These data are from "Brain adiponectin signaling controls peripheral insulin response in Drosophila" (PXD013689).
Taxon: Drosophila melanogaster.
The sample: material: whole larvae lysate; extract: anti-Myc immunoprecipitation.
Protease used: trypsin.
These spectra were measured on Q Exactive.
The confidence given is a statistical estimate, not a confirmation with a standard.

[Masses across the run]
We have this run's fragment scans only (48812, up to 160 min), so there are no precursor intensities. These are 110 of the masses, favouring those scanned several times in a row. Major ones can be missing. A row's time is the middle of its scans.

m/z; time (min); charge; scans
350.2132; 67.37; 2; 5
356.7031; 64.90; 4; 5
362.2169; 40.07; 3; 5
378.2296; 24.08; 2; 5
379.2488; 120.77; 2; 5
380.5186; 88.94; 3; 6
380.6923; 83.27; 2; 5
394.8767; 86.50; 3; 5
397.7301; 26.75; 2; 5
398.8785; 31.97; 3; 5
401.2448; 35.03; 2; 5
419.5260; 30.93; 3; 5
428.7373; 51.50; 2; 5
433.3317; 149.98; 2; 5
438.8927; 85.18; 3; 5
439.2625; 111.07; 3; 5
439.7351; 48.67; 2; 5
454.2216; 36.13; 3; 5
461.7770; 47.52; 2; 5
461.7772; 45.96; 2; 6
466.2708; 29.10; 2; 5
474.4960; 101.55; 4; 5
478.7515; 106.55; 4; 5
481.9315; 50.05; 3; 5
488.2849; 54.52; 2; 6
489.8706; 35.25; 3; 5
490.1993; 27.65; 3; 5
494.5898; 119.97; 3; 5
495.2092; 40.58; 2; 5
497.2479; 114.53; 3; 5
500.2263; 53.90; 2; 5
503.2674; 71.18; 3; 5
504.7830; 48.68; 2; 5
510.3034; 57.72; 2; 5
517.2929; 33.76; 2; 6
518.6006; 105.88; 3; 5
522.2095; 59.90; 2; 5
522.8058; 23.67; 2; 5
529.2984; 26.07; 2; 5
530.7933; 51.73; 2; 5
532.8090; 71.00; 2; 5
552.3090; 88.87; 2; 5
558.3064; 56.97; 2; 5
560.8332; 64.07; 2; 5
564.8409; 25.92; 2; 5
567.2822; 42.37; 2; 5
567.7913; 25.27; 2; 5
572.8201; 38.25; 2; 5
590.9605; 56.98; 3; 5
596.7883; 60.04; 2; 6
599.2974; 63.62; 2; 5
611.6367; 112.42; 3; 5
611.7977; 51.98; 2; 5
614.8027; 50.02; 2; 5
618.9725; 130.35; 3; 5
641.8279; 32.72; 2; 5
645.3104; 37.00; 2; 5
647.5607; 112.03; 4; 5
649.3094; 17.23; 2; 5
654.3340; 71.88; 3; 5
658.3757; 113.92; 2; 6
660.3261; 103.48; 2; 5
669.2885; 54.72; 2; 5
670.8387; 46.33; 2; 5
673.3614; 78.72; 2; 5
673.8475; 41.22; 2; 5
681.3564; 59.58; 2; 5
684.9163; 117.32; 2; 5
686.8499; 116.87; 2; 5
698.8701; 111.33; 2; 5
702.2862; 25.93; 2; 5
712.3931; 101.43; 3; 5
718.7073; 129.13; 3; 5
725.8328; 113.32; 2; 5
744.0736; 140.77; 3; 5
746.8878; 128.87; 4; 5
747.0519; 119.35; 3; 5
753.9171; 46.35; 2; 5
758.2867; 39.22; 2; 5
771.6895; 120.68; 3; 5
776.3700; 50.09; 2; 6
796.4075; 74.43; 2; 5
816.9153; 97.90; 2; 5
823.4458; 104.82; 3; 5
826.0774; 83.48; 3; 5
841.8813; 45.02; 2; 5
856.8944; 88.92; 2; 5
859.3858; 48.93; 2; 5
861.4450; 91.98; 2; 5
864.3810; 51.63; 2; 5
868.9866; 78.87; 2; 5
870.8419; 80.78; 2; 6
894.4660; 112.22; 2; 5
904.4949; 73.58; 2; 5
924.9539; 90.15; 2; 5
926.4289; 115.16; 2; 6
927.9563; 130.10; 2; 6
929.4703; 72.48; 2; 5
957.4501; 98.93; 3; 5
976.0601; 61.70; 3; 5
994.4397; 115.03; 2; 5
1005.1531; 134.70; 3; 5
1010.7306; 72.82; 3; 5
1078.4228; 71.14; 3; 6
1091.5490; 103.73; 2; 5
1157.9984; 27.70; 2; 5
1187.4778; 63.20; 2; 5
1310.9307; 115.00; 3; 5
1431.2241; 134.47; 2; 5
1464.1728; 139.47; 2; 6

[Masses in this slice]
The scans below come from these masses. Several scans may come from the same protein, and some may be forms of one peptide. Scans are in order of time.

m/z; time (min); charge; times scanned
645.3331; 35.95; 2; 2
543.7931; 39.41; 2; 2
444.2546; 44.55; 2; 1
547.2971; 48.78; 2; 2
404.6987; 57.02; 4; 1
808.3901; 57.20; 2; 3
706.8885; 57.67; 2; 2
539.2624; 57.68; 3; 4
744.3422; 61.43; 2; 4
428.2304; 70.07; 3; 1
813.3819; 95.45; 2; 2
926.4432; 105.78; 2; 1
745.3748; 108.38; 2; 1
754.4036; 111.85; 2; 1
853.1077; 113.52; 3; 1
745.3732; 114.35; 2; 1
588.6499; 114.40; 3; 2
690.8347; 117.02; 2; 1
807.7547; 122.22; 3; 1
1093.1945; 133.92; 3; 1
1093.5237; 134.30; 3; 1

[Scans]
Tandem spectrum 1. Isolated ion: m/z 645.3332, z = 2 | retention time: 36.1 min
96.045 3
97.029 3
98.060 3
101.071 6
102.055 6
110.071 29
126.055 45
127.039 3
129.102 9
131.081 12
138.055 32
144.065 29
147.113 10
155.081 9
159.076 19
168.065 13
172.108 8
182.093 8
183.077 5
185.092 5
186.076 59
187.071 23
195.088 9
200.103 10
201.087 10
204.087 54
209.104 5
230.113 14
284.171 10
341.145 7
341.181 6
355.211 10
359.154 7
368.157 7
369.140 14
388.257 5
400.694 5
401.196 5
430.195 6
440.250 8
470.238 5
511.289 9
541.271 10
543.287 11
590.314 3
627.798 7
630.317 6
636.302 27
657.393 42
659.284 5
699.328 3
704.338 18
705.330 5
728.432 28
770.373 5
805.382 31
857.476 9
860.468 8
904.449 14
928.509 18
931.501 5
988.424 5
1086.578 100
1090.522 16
Identified fragments:
147.113  y1 +K
388.257  y4 +AVA
657.393  y7 +PTA
728.432  y8 +A
857.476  y9 +E
928.509  y10 +A
159.076  b2 +SA
230.113  b3 +A
359.154  b4 +E
430.195  b5 +A
699.328  b8 +PTA
770.373  b9 +A
129.102  y1-H2O
341.145  b4-H2O
131.081  a2
138.055  oxonium HexNAc fragment
144.065  oxonium HexNAc fragment
168.065  oxonium HexNAc-2H2O
186.076  oxonium HexNAc-H2O
204.087  oxonium HexNAc
1086.578  Y0
183.077  internal AE-H2O
201.087  internal AE
341.181  internal APTA
440.250  internal PTAAV
511.289  internal PTAAVA
102.055  E immonium
Best hit: SAAEAPTAAVAK plus O-linked sugar of composition HexNAc1 (+203.079 Da), site not determined, 0.90
From: Mucin 11A (Muc11A, X2JBD0)

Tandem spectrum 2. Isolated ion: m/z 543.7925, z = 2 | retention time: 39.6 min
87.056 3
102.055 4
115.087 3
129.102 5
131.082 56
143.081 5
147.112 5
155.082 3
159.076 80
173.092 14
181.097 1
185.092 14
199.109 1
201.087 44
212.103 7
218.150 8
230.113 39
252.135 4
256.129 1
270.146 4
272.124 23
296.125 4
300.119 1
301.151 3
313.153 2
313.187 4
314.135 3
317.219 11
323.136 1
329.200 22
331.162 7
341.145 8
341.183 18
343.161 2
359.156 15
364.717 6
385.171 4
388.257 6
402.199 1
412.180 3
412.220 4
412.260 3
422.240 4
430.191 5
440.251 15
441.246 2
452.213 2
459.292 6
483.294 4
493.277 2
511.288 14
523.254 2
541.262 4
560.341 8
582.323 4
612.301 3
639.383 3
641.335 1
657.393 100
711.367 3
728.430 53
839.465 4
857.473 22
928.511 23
Identified fragments:
147.112  y1 +K
218.150  y2 +A
317.219  y3 +V
388.257  y4 +A
459.292  y5 +A
560.341  y6 +T
657.393  y7 +P
329.200  y7++
728.430  y8 +A
364.717  y8++
857.473  y9 +E
928.511  y10 +A
159.076  b2 +SA
230.113  b3 +A
359.156  b4 +E
430.191  b5 +A
129.102  y1-H2O
639.383  y7-H2O
839.465  y9-H2O
212.103  b3-H2O
341.145  b4-H2O
412.180  b5-H2O
131.082  a2
331.162  a4
402.199  a5
115.087  internal AA-CO
143.081  internal AA
155.082  internal TA-H2O
173.092  internal TA
181.097  internal PT-H2O
199.109  internal PT
201.087  internal AE
252.135  internal APT-H2O
270.146  internal APT
272.124  internal AAE
313.187  internal AAVA
341.183  internal APTA
343.161  internal AAEA
440.251  internal PTAAV
511.288  internal PTAAVA
102.055  E immonium
Best hit: SAAEAPTAAVAK, 0.99
From: Mucin 11A (Muc11A, X2JBD0)

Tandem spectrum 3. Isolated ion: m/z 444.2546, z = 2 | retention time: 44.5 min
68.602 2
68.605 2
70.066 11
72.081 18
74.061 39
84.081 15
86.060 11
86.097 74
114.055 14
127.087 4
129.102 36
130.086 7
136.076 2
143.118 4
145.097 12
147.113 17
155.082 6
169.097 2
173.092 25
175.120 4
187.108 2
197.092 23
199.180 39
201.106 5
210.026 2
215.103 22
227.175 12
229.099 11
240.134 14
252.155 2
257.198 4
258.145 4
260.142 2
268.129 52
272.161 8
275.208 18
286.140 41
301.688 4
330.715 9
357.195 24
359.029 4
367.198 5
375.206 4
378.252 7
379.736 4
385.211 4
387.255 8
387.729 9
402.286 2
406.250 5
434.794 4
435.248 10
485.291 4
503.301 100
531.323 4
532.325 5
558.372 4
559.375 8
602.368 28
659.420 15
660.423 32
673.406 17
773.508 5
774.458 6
Identified fragments:
147.113  y1 +K
275.208  y2 +K
406.250  y3 +M
503.301  y4 +P
252.155  y4++
602.368  y5 +V
301.688  y5++
673.406  y6 +A
774.458  y7 +T
387.729  y7++
114.055  b1 +[Acetyl]-A
215.103  b2 +T
286.140  b3 +A
385.211  b4 +V
129.102  y1-H2O
130.086  y1-NH3
257.198  y2-H2O
485.291  y4-H2O
197.092  b2-H2O
268.129  b3-H2O
367.198  b4-H2O
86.060  a1
187.108  a2
258.145  a3
435.248  prec-H2O++
145.097  internal TA-CO
155.082  internal TA-H2O
173.092  internal TA
201.106  internal PM-CO
229.099  internal PM
260.142  internal MK
272.161  internal TAV
357.195  internal PMK
70.066  P immonium
72.081  V immonium
74.061  T immonium
84.081  K-NH3 immonium
Best hit: [Acetyl]-ATAVPMKK, 0.99
From: Signal recognition particle 19 kDa protein (Srp19, P49963)

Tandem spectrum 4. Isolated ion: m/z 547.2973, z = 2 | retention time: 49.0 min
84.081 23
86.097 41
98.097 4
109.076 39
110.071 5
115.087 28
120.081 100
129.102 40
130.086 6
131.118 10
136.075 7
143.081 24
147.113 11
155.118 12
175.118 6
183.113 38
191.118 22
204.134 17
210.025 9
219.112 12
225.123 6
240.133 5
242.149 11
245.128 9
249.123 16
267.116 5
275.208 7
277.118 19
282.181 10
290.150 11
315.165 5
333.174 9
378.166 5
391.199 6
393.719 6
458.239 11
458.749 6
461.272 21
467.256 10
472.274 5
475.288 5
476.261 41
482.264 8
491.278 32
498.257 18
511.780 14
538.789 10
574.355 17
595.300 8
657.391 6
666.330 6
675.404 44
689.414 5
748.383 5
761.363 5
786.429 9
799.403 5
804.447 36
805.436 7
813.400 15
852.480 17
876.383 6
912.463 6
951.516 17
Identified fragments:
147.113  y1 +K
204.134  y2 +G
333.174  y3 +E
461.272  y4 +K
574.355  y5 +I
675.404  y6 +T
804.447  y7 +E
951.516  y8 +F
476.261  y8++
511.780  y9++ +A
143.081  b2 +AA
290.150  b3 +F
129.102  y1-H2O
130.086  y1-NH3
315.165  y3-H2O
657.391  y6-H2O
786.429  y7-H2O
393.719  y7-H2O++
467.256  y8-H2O++
115.087  a2
538.789  prec-NH3++
191.118  internal AF-CO
219.112  internal AF
249.123  internal FE-CO
277.118  internal FE
378.166  internal FET
472.274  internal ETIK
84.081  K-NH3 immonium
86.097  L/I immonium
120.081  F immonium
Best hit: AAFETIKEGK, 0.99
From: Probable isocitrate dehydrogenase [NAD] subunit alpha, mitochondrial (Idh3a, Q9VWH4)

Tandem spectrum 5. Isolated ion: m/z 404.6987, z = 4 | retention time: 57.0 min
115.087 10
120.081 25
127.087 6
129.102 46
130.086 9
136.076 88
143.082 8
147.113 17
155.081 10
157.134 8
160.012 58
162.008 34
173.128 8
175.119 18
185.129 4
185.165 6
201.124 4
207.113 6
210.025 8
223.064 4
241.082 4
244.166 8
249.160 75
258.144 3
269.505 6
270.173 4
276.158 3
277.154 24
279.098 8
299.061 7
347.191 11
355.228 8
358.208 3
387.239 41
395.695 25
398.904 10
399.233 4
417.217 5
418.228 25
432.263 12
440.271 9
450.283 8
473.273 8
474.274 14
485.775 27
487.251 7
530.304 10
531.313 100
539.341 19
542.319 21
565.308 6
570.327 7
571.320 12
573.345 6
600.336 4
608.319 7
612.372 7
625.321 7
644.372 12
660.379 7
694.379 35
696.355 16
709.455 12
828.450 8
Identified fragments:
147.113  y1 +K
440.271  y3 +HR
539.341  y4 +V
270.173  y4++
709.455  y6 +GI
355.228  y6++
269.505  y7+++ +P
432.263  y8++ +G
129.102  y1-H2O
130.086  y1-NH3
241.082  b2-H2O
136.076  Y immonium
Best hit: EEYDESGPGIVHRK, 0.90
From: Actin-57B (Act57B, P53501)

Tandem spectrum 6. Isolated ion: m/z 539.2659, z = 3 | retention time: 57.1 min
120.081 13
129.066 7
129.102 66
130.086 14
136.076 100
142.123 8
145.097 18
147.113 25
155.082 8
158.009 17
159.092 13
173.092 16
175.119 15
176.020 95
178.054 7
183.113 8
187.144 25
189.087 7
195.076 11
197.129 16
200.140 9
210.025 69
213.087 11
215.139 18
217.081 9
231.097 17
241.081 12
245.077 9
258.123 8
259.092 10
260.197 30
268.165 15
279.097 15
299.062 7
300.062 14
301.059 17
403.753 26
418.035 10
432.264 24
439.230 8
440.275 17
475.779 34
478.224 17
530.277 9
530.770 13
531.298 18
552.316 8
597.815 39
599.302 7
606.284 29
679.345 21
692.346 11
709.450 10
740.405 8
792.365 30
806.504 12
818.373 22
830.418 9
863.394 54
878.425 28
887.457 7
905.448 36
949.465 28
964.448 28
The same neutral mass as scan 5, in a different charge state and at about the same time. The peaks in common include scan 5's y1, y3, y6 and y8++.
Identified fragments:
147.113  y1 +K
440.275  y3 +HR
709.450  y6 +GIV
806.504  y7 +P
403.753  y7++
432.264  y8++ +G
475.779  y9++ +S
597.815  y11++ +DE
679.345  y12++ +Y
259.092  b2 +EE
129.102  y1-H2O
130.086  y1-NH3
531.298  y10-H2O++
241.081  b2-H2O
231.097  a2
268.165  internal PGI
136.076  Y immonium
Best hit: EEYDESGPGIVHRK, 0.90
From: Actin-57B (Act57B, P53501)

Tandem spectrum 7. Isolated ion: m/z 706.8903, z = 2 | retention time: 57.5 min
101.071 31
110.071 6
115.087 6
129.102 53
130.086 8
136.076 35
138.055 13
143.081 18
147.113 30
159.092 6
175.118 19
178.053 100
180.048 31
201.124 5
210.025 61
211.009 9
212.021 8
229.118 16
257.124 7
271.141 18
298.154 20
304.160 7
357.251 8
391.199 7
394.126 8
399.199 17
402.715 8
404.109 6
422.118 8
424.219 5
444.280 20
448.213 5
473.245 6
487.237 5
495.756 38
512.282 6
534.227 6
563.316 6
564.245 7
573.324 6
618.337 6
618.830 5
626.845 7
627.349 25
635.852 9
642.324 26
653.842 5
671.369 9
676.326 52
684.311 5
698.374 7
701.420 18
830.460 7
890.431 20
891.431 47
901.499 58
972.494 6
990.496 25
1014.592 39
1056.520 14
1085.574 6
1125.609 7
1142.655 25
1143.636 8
Identified fragments:
147.113  y1 +K
357.251  y3 +PI
444.280  y4 +S
573.324  y5 +E
701.420  y6 +K
830.460  y7 +E
901.499  y8 +A
1014.592  y9 +L
1142.655  y10 +Q
635.852  y11++ +Q
671.369  y12++ +A
143.081  b2 +AA
271.141  b3 +Q
399.199  b4 +Q
512.282  b5 +L
1056.520  b10
129.102  y1-H2O
130.086  y1-NH3
1125.609  y10-NH3
563.316  y10-NH3++
626.845  y11-H2O++
627.349  y11-NH3++
115.087  a2
698.374  prec-NH3++
101.071  Q immonium
Best hit: AAQQLAEKESPIK, 0.99
From: Protein disulfide-isomerase (Pdi, P54399)

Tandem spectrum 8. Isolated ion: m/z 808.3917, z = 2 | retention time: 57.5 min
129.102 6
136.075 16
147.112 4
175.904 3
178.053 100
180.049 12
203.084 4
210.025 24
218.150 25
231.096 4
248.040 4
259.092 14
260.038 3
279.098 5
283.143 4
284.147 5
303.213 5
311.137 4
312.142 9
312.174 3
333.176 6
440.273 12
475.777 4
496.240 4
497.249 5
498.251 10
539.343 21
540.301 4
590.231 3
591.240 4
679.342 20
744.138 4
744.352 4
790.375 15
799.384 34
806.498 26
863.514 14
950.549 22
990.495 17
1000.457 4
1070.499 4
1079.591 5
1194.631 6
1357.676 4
The same neutral mass as scan 5, at another charge. Shared peaks include scan 5's y1, y3 and y4.
Identified fragments:
147.112  y1 +K
303.213  y2 +R
440.273  y3 +H
539.343  y4 +V
806.498  y7 +PGI
863.514  y8 +G
950.549  y9 +S
475.777  y9++
1079.591  y10 +E
540.301  y10++
1194.631  y11 +D
1357.676  y12 +Y
679.342  y12++
259.092  b2 +EE
129.102  y1-H2O
231.096  a2
799.384  prec-H2O++
279.098  internal YD
136.075  Y immonium
Best hit: EEYDESGPGIVHRK, 0.99
From: Actin-57B (Act57B, P53501)

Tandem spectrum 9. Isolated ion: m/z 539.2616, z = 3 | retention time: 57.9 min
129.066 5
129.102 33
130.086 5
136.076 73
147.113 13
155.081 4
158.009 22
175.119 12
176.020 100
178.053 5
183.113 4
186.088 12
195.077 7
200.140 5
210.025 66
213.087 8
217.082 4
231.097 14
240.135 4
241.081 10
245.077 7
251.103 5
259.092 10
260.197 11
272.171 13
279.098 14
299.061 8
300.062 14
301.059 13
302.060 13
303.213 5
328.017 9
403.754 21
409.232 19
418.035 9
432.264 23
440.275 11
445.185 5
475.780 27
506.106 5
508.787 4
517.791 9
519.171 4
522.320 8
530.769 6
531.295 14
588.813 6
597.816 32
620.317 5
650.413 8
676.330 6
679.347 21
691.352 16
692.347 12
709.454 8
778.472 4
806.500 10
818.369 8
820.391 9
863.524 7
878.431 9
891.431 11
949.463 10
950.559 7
Same neutral mass as scan 5, at another charge. Shared peaks include that scan's y1, y3, y6 and y8++.
Identified fragments:
147.113  y1 +K
303.213  y2 +R
440.275  y3 +H
709.454  y6 +GIV
806.500  y7 +P
403.754  y7++
863.524  y8 +G
432.264  y8++
950.559  y9 +S
475.780  y9++
597.816  y11++ +DE
679.347  y12++ +Y
259.092  b2 +EE
129.102  y1-H2O
130.086  y1-NH3
522.320  y4-NH3
531.295  y10-H2O++
588.813  y11-H2O++
241.081  b2-H2O
519.171  b4-H2O
231.097  a2
136.076  Y immonium
Best hit: EEYDESGPGIVHRK, 0.99
From: Actin-57B (Act57B, P53501)

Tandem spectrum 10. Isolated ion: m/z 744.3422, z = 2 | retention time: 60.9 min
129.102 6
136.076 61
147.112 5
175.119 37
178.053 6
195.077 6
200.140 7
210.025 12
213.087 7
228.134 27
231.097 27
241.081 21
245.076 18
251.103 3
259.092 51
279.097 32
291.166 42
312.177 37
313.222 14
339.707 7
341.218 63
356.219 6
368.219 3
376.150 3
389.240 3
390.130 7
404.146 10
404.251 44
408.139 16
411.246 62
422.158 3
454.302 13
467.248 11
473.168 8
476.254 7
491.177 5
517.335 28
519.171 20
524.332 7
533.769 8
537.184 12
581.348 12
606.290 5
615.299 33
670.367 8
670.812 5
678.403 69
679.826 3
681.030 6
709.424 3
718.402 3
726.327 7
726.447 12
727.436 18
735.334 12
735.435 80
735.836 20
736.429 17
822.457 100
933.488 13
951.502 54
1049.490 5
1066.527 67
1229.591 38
Relative to scan 9, this peptide measures about 128.09 Da lighter. The peaks in common include scan 9's b2. Moved by the same mass, divided by the ion's charge: that scan's y2 to 175.119 (y1 here), y3 to 312.177 (y2 here), y6 to 581.348 (y5 here), y7 to 678.403 (y6 here), y7++ to 339.707 (y6++ here).
Identified fragments:
175.119  y1 +R
312.177  y2 +H
411.246  y3 +V
524.332  y4 +I
581.348  y5 +G
678.403  y6 +P
339.707  y6++
735.435  y7 +G
368.219  y7++
822.457  y8 +S
951.502  y9 +E
476.254  y9++
1066.527  y10 +D
533.769  y10++
1229.591  y11 +Y
615.299  y11++
679.826  y12++ +E
259.092  b2 +EE
422.158  b3 +Y
537.184  b4 +D
718.402  y7-NH3
933.488  y9-H2O
467.248  y9-H2O++
1049.490  y10-NH3
606.290  y11-H2O++
670.812  y12-H2O++
241.081  b2-H2O
404.146  b3-H2O
519.171  b4-H2O
231.097  a2
735.334  prec-H2O++
735.836  prec-NH3++
245.076  internal DE
251.103  internal YD-CO
279.097  internal YD
390.130  internal EYD-H2O
408.139  internal EYD
136.076  Y immonium
Best hit: EEYDESGPGIVHR, 0.99
From: Actin-57B (Act57B, P53501)

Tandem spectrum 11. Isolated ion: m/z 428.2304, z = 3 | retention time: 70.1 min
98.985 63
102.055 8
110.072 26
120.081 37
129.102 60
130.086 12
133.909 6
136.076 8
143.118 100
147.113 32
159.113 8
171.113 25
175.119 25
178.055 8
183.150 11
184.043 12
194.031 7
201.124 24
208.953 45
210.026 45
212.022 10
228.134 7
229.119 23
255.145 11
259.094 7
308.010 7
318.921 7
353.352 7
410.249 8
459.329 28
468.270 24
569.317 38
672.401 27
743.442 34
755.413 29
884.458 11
Identified fragments:
175.119  y1 +R
468.270  y4 +GVH
569.317  y5 +T
755.413  y7 +SV
884.458  y8 +E
171.113  b2 +GI
143.118  a2
102.055  E immonium
110.072  H immonium
Best hit: GIVEESVTGVHR, 0.95
From: Adenosylhomocysteinase-like 1 (AhcyL1, Q9VZX9) (or a close relative)

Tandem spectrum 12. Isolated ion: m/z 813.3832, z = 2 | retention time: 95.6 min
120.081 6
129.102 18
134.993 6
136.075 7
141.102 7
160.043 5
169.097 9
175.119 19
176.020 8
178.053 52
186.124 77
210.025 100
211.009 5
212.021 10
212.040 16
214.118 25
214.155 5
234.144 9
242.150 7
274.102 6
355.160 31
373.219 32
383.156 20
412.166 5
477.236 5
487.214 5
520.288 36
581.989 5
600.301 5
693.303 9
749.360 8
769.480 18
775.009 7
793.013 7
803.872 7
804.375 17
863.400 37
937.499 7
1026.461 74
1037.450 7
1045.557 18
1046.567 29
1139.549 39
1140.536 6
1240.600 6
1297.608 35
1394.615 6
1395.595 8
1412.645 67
Identified fragments:
175.119  y1 +R
373.219  y3 +PT
520.288  y4 +F
749.360  y6 +ND
863.400  y7 +N
1026.461  y8 +Y
1139.549  y9 +L
1240.600  y10 +T
1297.608  y11 +G
1412.645  y12 +D
214.118  b2 +NV
487.214  b5 +DGT
600.301  b6 +L
186.124  a2
804.375  prec-H2O++
274.102  internal DGT
120.081  F immonium
136.075  Y immonium
Best hit: NVDGTLYNNDFPTR, 0.99
From: Signal recognition particle 19 kDa protein (Srp19, P49963)

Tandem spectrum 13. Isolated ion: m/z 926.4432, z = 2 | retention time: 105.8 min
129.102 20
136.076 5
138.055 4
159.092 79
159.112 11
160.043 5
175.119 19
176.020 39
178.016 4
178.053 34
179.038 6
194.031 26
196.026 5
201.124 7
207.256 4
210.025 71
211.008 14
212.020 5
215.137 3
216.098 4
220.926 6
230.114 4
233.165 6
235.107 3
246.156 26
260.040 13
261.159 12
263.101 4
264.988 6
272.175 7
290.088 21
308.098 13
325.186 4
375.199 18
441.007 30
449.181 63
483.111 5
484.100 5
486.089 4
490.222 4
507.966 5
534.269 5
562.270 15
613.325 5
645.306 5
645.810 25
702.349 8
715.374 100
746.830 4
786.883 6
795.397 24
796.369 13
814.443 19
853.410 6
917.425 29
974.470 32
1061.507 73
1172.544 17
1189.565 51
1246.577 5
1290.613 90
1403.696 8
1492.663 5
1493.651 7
Identified fragments:
175.119  y1 +R
246.156  y2 +A
375.199  y3 +E
490.222  y4 +D
715.374  y6 +PK
814.443  y7 +V
974.470  y8 +C[Carbamidomethyl]
1061.507  y9 +S
1189.565  y10 +Q
1290.613  y11 +T
645.810  y11++
1403.696  y12 +L
702.349  y12++
795.397  y13++ +W
263.101  b2 +FD
449.181  b3 +W
562.270  b4 +L
1172.544  y10-NH3
786.883  y13-NH3++
645.306  b5-H2O
235.107  a2
534.269  a4
216.098  internal QS
230.114  internal TQ
159.092  W immonium
Best hit: FDWLTQSC[Carbamidomethyl]VPKDEAR, 0.99
From: Mucin 11A (Muc11A, X2JBD0)

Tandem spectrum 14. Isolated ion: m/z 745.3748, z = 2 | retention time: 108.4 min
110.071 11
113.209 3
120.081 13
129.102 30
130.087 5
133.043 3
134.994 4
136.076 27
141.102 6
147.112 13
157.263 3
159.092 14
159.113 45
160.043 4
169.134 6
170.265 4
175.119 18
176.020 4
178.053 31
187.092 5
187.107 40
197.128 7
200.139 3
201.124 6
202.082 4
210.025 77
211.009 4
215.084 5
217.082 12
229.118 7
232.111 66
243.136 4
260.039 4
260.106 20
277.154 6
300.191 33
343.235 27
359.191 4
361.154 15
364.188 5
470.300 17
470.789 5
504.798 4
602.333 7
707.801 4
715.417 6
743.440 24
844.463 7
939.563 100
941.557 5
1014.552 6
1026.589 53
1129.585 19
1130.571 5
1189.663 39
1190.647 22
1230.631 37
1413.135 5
Identified fragments:
147.112  y1 +K
343.235  y3 +PV
602.333  y5 +C[Carbamidomethyl]V
715.417  y6 +I
844.463  y7 +E
1014.552  y9 +GL
1129.585  y10 +D
1230.631  y11 +T
260.106  b2 +C[Carbamidomethyl]V
361.154  b3 +T
129.102  y1-H2O
130.087  y1-NH3
133.043  a1
232.111  a2
Best hit: C[Carbamidomethyl]VTDGLEIC[Carbamidomethyl]VPVK, 0.99
From: Mucin 11A (Muc11A, X2JBD0)

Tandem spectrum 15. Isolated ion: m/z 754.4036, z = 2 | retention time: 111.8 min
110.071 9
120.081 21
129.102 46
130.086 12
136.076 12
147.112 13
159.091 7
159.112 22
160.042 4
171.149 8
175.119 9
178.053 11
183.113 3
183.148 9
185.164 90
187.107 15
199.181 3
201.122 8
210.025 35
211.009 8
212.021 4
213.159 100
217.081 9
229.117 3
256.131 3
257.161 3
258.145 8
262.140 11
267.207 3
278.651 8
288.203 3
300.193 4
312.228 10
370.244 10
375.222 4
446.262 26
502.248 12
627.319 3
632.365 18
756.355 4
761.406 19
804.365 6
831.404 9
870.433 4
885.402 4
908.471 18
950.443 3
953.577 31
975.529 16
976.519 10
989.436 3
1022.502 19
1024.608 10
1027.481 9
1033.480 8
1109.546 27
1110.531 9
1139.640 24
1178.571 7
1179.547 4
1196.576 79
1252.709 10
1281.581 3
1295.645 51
Identified fragments:
147.112  y1 +K
262.140  y2 +D
375.222  y3 +L
446.262  y4 +A
632.365  y6 +SV
761.406  y7 +E
908.471  y8 +F
1109.546  y10 +SN
1196.576  y11 +S
1295.645  y12 +V
213.159  b2 +VL
312.228  b3 +V
129.102  y1-H2O
130.086  y1-NH3
1178.571  y11-H2O
1179.547  y11-NH3
185.164  a2
159.112  internal VS-CO
187.107  internal VS
201.122  internal LD-CO
217.081  internal ES
229.117  internal LD
258.145  internal SVA
300.193  internal LVS
120.081  F immonium
Best hit: VLVSSNFESVALDK, 0.99
From: Protein disulfide-isomerase (Pdi, P54399)
Further peaks fit a co-eluting peptide: AGKIDAPLVLDQLR (2+), giving y1 175.119, b3 257.161, y2 288.203, b4 370.244, y8 953.577, y9 1024.608, y10 1139.640

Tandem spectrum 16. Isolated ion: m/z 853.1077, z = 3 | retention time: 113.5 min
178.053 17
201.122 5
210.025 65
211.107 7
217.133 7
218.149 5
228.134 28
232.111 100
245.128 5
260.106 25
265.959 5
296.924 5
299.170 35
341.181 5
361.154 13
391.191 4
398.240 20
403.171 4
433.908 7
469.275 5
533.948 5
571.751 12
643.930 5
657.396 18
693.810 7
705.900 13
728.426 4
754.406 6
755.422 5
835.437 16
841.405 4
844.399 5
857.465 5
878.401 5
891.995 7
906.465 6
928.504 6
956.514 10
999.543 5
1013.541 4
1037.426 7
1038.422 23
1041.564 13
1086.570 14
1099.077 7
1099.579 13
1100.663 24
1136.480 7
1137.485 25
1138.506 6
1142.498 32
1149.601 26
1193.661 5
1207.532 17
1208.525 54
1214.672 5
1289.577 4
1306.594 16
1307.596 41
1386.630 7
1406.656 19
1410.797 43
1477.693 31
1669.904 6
Relative to scan 14, this peptide measures about 1067.57 Da heavier. Recurring here: that scan's b2 and b3. Shifted by that mass: scan 14's y1 to 1214.672 (y13 here), y3 to 1410.797 (y15 here), y5 to 1669.904 (y17 here).
Identified fragments:
218.149  y2 +AK
657.396  y7
728.426  y8 +A
857.465  y9 +E
928.504  y10 +A
999.543  y11 +A
1086.570  y12 +S
1214.672  y13 +K
1410.797  y15 +PV
705.900  y15++
755.422  y16++ +V
1669.904  y17 +C[Carbamidomethyl]
835.437  y17++
891.995  y18++ +I
956.514  y19++ +E
1041.564  y21++ +GL
1099.077  y22++ +D
1149.601  y23++ +T
260.106  b2 +C[Carbamidomethyl]V
361.154  b3 +T
201.122  y2-NH3
232.111  a2
341.181  internal APTA
1099.579  y22++ isotope
Best hit: C[Carbamidomethyl]VTDGLEIC[Carbamidomethyl]VPVKSAAEAPTAAVAK, 0.99
From: Mucin 11A (Muc11A, X2JBD0)

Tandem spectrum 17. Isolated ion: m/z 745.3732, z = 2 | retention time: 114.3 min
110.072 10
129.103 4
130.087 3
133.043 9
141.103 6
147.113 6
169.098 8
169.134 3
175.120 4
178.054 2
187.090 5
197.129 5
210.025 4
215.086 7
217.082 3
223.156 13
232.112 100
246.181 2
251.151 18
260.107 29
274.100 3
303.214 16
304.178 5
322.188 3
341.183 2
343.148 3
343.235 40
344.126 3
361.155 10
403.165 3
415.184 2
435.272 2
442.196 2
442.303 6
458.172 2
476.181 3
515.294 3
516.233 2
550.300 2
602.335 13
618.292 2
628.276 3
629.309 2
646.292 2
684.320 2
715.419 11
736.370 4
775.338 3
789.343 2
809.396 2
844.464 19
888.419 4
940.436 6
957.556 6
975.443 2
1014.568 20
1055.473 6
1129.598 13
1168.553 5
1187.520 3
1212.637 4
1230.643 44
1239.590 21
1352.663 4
The same precursor as scan 14, but 6 min later. The peaks in common include that scan's y1, y3, y5, y6, y7, y9, y10 and y11.
Identified fragments:
147.113  y1 +K
246.181  y2 +V
343.235  y3 +P
442.303  y4 +V
602.335  y5 +C[Carbamidomethyl]
715.419  y6 +I
844.464  y7 +E
957.556  y8 +L
1014.568  y9 +G
1129.598  y10 +D
1230.643  y11 +T
260.107  b2 +C[Carbamidomethyl]V
361.155  b3 +T
476.181  b4 +D
646.292  b6 +GL
775.338  b7 +E
888.419  b8 +I
129.103  y1-H2O
130.087  y1-NH3
1212.637  y11-H2O
343.148  b3-H2O
458.172  b4-H2O
628.276  b6-H2O
133.043  a1
232.112  a2
618.292  a6
736.370  prec-H2O++
169.134  internal VP-CO
197.129  internal VP
217.082  internal TD
403.165  internal EIC[Carbamidomethyl]
415.184  internal DGLE
Best hit: C[Carbamidomethyl]VTDGLEIC[Carbamidomethyl]VPVK, 0.99
From: Mucin 11A (Muc11A, X2JBD0)

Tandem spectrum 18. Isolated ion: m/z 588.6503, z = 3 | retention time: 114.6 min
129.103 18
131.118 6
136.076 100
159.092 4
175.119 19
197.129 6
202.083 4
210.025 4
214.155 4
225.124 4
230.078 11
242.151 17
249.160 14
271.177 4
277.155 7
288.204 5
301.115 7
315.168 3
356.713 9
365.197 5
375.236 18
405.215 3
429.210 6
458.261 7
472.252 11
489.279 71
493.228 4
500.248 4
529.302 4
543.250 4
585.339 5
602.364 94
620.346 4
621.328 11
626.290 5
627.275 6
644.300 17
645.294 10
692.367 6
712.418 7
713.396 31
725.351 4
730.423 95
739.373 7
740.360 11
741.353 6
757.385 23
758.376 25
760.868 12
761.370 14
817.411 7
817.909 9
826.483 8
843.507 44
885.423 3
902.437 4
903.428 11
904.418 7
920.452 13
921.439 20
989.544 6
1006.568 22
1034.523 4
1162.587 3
Identified fragments:
175.119  y1 +R
288.204  y2 +L
375.236  y3 +S
602.364  y5 +NI
472.252  b4
1162.587  b9
271.177  y2-NH3
585.339  y5-NH3
713.396  y6-H2O
989.544  y8-H2O
277.155  b5-H2O++
315.168  internal NIS
136.076  Y immonium
159.092  W immonium
Best hit: SRVQ[Deamidated]VWLYENISLR, 0.65; something unlisted, 0.35
From: Probable small nuclear ribonucleoprotein E (SmE, Q9VLV5), if the peptide is right

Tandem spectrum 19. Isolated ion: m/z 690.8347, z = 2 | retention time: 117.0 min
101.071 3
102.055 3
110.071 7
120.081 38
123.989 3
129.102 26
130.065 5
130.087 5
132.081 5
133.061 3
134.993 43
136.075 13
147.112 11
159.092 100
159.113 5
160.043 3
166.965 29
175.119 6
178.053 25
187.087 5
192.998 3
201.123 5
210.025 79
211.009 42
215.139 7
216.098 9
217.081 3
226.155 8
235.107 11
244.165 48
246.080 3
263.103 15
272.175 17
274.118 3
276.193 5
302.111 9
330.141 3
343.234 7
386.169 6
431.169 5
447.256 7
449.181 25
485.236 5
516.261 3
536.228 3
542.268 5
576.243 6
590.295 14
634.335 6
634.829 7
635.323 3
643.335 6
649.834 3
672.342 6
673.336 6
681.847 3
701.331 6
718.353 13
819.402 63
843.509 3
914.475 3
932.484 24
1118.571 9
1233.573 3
Compared with scan 13, the neutral mass is about 471.22 Da lighter. Recurring here: scan 13's b2 and b3. Moved by the same mass: scan 13's y7 to 343.234 (y3 here), y9 to 590.295 (y5 here), y10 to 718.353 (y6 here), y11 to 819.402 (y7 here), y12 to 932.484 (y8 here).
Identified fragments:
147.112  y1 +K
244.165  y2 +P
343.234  y3 +V
590.295  y5 +SC[Carbamidomethyl]
718.353  y6 +Q
819.402  y7 +T
932.484  y8 +L
1118.571  y9 +W
263.103  b2 +FD
449.181  b3 +W
129.102  y1-H2O
130.087  y1-NH3
226.155  y2-H2O
701.331  y6-NH3
914.475  y8-H2O
431.169  b3-H2O
235.107  a2
215.139  internal LT
216.098  internal QS
274.118  internal DW-CO
302.111  internal DW
101.071  Q immonium
120.081  F immonium
159.092  W immonium
Best hit: FDWLTQSC[Carbamidomethyl]VPK, 0.99
From: Mucin 11A (Muc11A, X2JBD0)

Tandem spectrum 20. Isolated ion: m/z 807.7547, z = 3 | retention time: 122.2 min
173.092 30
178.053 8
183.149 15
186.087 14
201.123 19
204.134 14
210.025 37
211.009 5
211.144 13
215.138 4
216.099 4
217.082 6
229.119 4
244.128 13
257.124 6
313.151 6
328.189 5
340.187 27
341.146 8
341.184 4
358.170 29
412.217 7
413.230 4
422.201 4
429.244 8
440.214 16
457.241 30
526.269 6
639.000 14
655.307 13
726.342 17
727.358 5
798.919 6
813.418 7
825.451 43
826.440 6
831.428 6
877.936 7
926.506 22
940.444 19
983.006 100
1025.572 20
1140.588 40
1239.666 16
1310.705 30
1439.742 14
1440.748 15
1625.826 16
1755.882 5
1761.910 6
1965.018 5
Identified fragments:
204.134  y2 +GK
825.451  y8
413.230  y8++
926.506  y9 +T
1025.572  y10 +V
1140.588  y11 +D
1239.666  y12 +V
1310.705  y13 +A
1439.742  y14 +E
1625.826  y15 +W
813.418  y15++
877.936  y16++ +E
1965.018  y18 +PI
983.006  y18++
173.092  b2 +TA
244.128  b3 +A
358.170  b4 +N
457.241  b5 +V
341.146  b4-NH3
440.214  b5-NH3
429.244  a5
183.149  internal PI-CO
186.087  internal AN
201.123  internal VT
211.144  internal PI
257.124  internal AAN
340.187  internal PIE
526.269  internal PIEW
655.307  internal PIEWE
726.342  internal PIEWEA
1440.748  y14 isotope
Best hit: TAANVPIEWEAVDVTPVRGPDGK, 0.99
From: Probable isocitrate dehydrogenase [NAD] subunit alpha, mitochondrial (Idh3a, Q9VWH4)

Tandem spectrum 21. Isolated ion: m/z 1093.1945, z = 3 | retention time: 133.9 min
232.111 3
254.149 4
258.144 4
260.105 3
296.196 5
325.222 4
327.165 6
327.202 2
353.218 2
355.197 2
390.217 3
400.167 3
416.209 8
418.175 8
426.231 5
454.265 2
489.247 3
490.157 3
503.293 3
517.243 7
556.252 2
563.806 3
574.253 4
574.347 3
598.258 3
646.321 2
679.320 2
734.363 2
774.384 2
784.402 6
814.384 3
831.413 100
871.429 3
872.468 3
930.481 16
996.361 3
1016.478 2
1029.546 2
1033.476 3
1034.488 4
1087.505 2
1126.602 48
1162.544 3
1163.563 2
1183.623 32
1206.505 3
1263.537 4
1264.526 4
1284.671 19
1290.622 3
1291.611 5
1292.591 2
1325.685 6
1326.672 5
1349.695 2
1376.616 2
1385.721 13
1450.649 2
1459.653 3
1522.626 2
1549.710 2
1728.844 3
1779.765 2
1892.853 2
Identified fragments:
503.293  y4
734.363  y6 +C[Carbamidomethyl]A
831.413  y7 +P
416.209  y7++
930.481  y8 +V
1029.546  y9 +V
1126.602  y10 +P
563.806  y10++
1183.623  y11 +G
1284.671  y12 +T
1385.721  y13 +T
1728.844  y16 +DDL
258.144  b3 +SAV
418.175  b4 +C[Carbamidomethyl]
517.243  b5 +V
784.402  b8 +GPL
871.429  b9 +S
1034.488  b10 +Y
1162.544  b11 +Q
1290.622  b12 +Q
1450.649  b13 +C[Carbamidomethyl]
1549.710  b14 +V
1779.765  b16 +DD
1892.853  b17 +L
814.384  y7-NH3
400.167  b4-H2O
556.252  b6-H2O
1016.478  b10-H2O
489.247  a5
1087.505  prec-NH3+++
232.111  internal VC[Carbamidomethyl]-CO
254.149  internal VGP
260.105  internal VC[Carbamidomethyl]
296.196  internal PVV
353.218  internal GPVV
355.197  internal GPLS
490.157  internal C[Carbamidomethyl]VDD
Best hit: SAVC[Carbamidomethyl]VGPLSYQQC[Carbamidomethyl]VDDLTTGPVVPC[Carbamidomethyl]ALNTR, 0.99
From: Mucin 11A (Muc11A, X2JBD0)

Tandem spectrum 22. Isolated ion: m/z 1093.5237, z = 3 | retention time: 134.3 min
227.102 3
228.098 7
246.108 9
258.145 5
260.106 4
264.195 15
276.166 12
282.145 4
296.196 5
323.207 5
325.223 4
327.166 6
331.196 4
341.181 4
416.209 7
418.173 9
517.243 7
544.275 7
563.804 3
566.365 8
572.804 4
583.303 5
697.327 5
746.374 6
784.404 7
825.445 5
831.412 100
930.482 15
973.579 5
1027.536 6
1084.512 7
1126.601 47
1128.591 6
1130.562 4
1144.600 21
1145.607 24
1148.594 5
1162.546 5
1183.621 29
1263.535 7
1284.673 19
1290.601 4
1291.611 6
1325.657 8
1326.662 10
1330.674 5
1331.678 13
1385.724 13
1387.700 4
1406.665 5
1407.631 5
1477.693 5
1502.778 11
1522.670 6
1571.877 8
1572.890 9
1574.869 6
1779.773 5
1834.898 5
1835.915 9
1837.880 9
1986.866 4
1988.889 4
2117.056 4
Identified fragments:
276.166  y2 +TR
831.412  y7
416.209  y7++
930.482  y8 +V
1126.601  y10 +PV
563.804  y10++
1183.621  y11 +G
1284.673  y12 +T
1385.724  y13 +T
258.145  b3 +SAV
418.173  b4 +C[Carbamidomethyl]
517.243  b5 +V
784.404  b8 +GPL
1162.546  b11 +SYQ
1290.601  b12 +Q
1779.773  b16
583.303  y11-H2O++
260.106  internal VC[Carbamidomethyl]
296.196  internal PVV
1291.611  b12 isotope
Best hit: SAVC[Carbamidomethyl]VGPLSYQQC[Carbamidomethyl]VDDLTTGPVVPC[Carbamidomethyl]ALNTR picked at isotope +1, 0.80; SAVC[Carbamidomethyl]VGPLSYQQ[Deamidated]C[Carbamidomethyl]VDDLTTGPVVPC[Carbamidomethyl]ALNTR, 0.05
The extra dalton could be deamidation or an isotope peak.
From: Mucin 11A (Muc11A, X2JBD0)

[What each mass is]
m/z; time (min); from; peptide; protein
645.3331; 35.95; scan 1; SAAEAPTAAVAK plus O-linked sugar of composition HexNAc1 (+203.079 Da), site not determined; Muc11A
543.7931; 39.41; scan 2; SAAEAPTAAVAK; Muc11A
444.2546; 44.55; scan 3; [Acetyl]-ATAVPMKK; Srp19
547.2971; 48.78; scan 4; AAFETIKEGK; Idh3a
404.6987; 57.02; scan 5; EEYDESGPGIVHRK; Act57B
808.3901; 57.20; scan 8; EEYDESGPGIVHRK; Act57B
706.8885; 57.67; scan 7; AAQQLAEKESPIK; Pdi
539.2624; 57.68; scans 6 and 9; EEYDESGPGIVHRK; Act57B
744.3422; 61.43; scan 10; EEYDESGPGIVHR; Act57B
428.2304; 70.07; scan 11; GIVEESVTGVHR; AhcyL1 (or a close relative)
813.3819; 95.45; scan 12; NVDGTLYNNDFPTR; Srp19
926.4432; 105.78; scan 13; FDWLTQSC[Carbamidomethyl]VPKDEAR; Muc11A
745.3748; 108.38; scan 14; C[Carbamidomethyl]VTDGLEIC[Carbamidomethyl]VPVK; Muc11A
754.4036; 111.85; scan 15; VLVSSNFESVALDK; Pdi
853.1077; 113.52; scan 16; C[Carbamidomethyl]VTDGLEIC[Carbamidomethyl]VPVKSAAEAPTAAVAK; Muc11A
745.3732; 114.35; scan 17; C[Carbamidomethyl]VTDGLEIC[Carbamidomethyl]VPVK; Muc11A
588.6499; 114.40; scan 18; SRVQ[Deamidated]VWLYENISLR (uncertain); SmE, if the peptide is right
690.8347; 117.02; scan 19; FDWLTQSC[Carbamidomethyl]VPK; Muc11A
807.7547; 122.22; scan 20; TAANVPIEWEAVDVTPVRGPDGK; Idh3a
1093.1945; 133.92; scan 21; SAVC[Carbamidomethyl]VGPLSYQQC[Carbamidomethyl]VDDLTTGPVVPC[Carbamidomethyl]ALNTR; Muc11A
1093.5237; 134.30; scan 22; SAVC[Carbamidomethyl]VGPLSYQQC[Carbamidomethyl]VDDLTTGPVVPC[Carbamidomethyl]ALNTR picked at isotope +1 (uncertain); Muc11A

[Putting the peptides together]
- Scans 1, 2, 13, 14, 16, 17, 19, 21 and 22: 6 peptides of Mucin 11A (Muc11A, X2JBD0). These scans cover residues 37-91 and 1534-1548 of its 1552 residues.
- Scans 3 and 12: 2 peptides of Signal recognition particle 19 kDa protein (Srp19, P49963). These scans cover residues 2-9 and 95-108 of its 160 residues.
- Scans 4 and 20: 2 peptides of Probable isocitrate dehydrogenase [NAD] subunit alpha, mitochondrial (Idh3a, Q9VWH4). These scans cover residues 71-93 and 345-354 of its 377 residues.
- Scans 5, 6, 8, 9 and 10: 2 peptides of Actin-57B (Act57B, P53501). These scans cover residues 361-374 of its 376 residues.
- Scans 7 and 15: 2 peptides of Protein disulfide-isomerase (Pdi, P54399). These scans cover residues 69-81 and 371-384 of its 496 residues.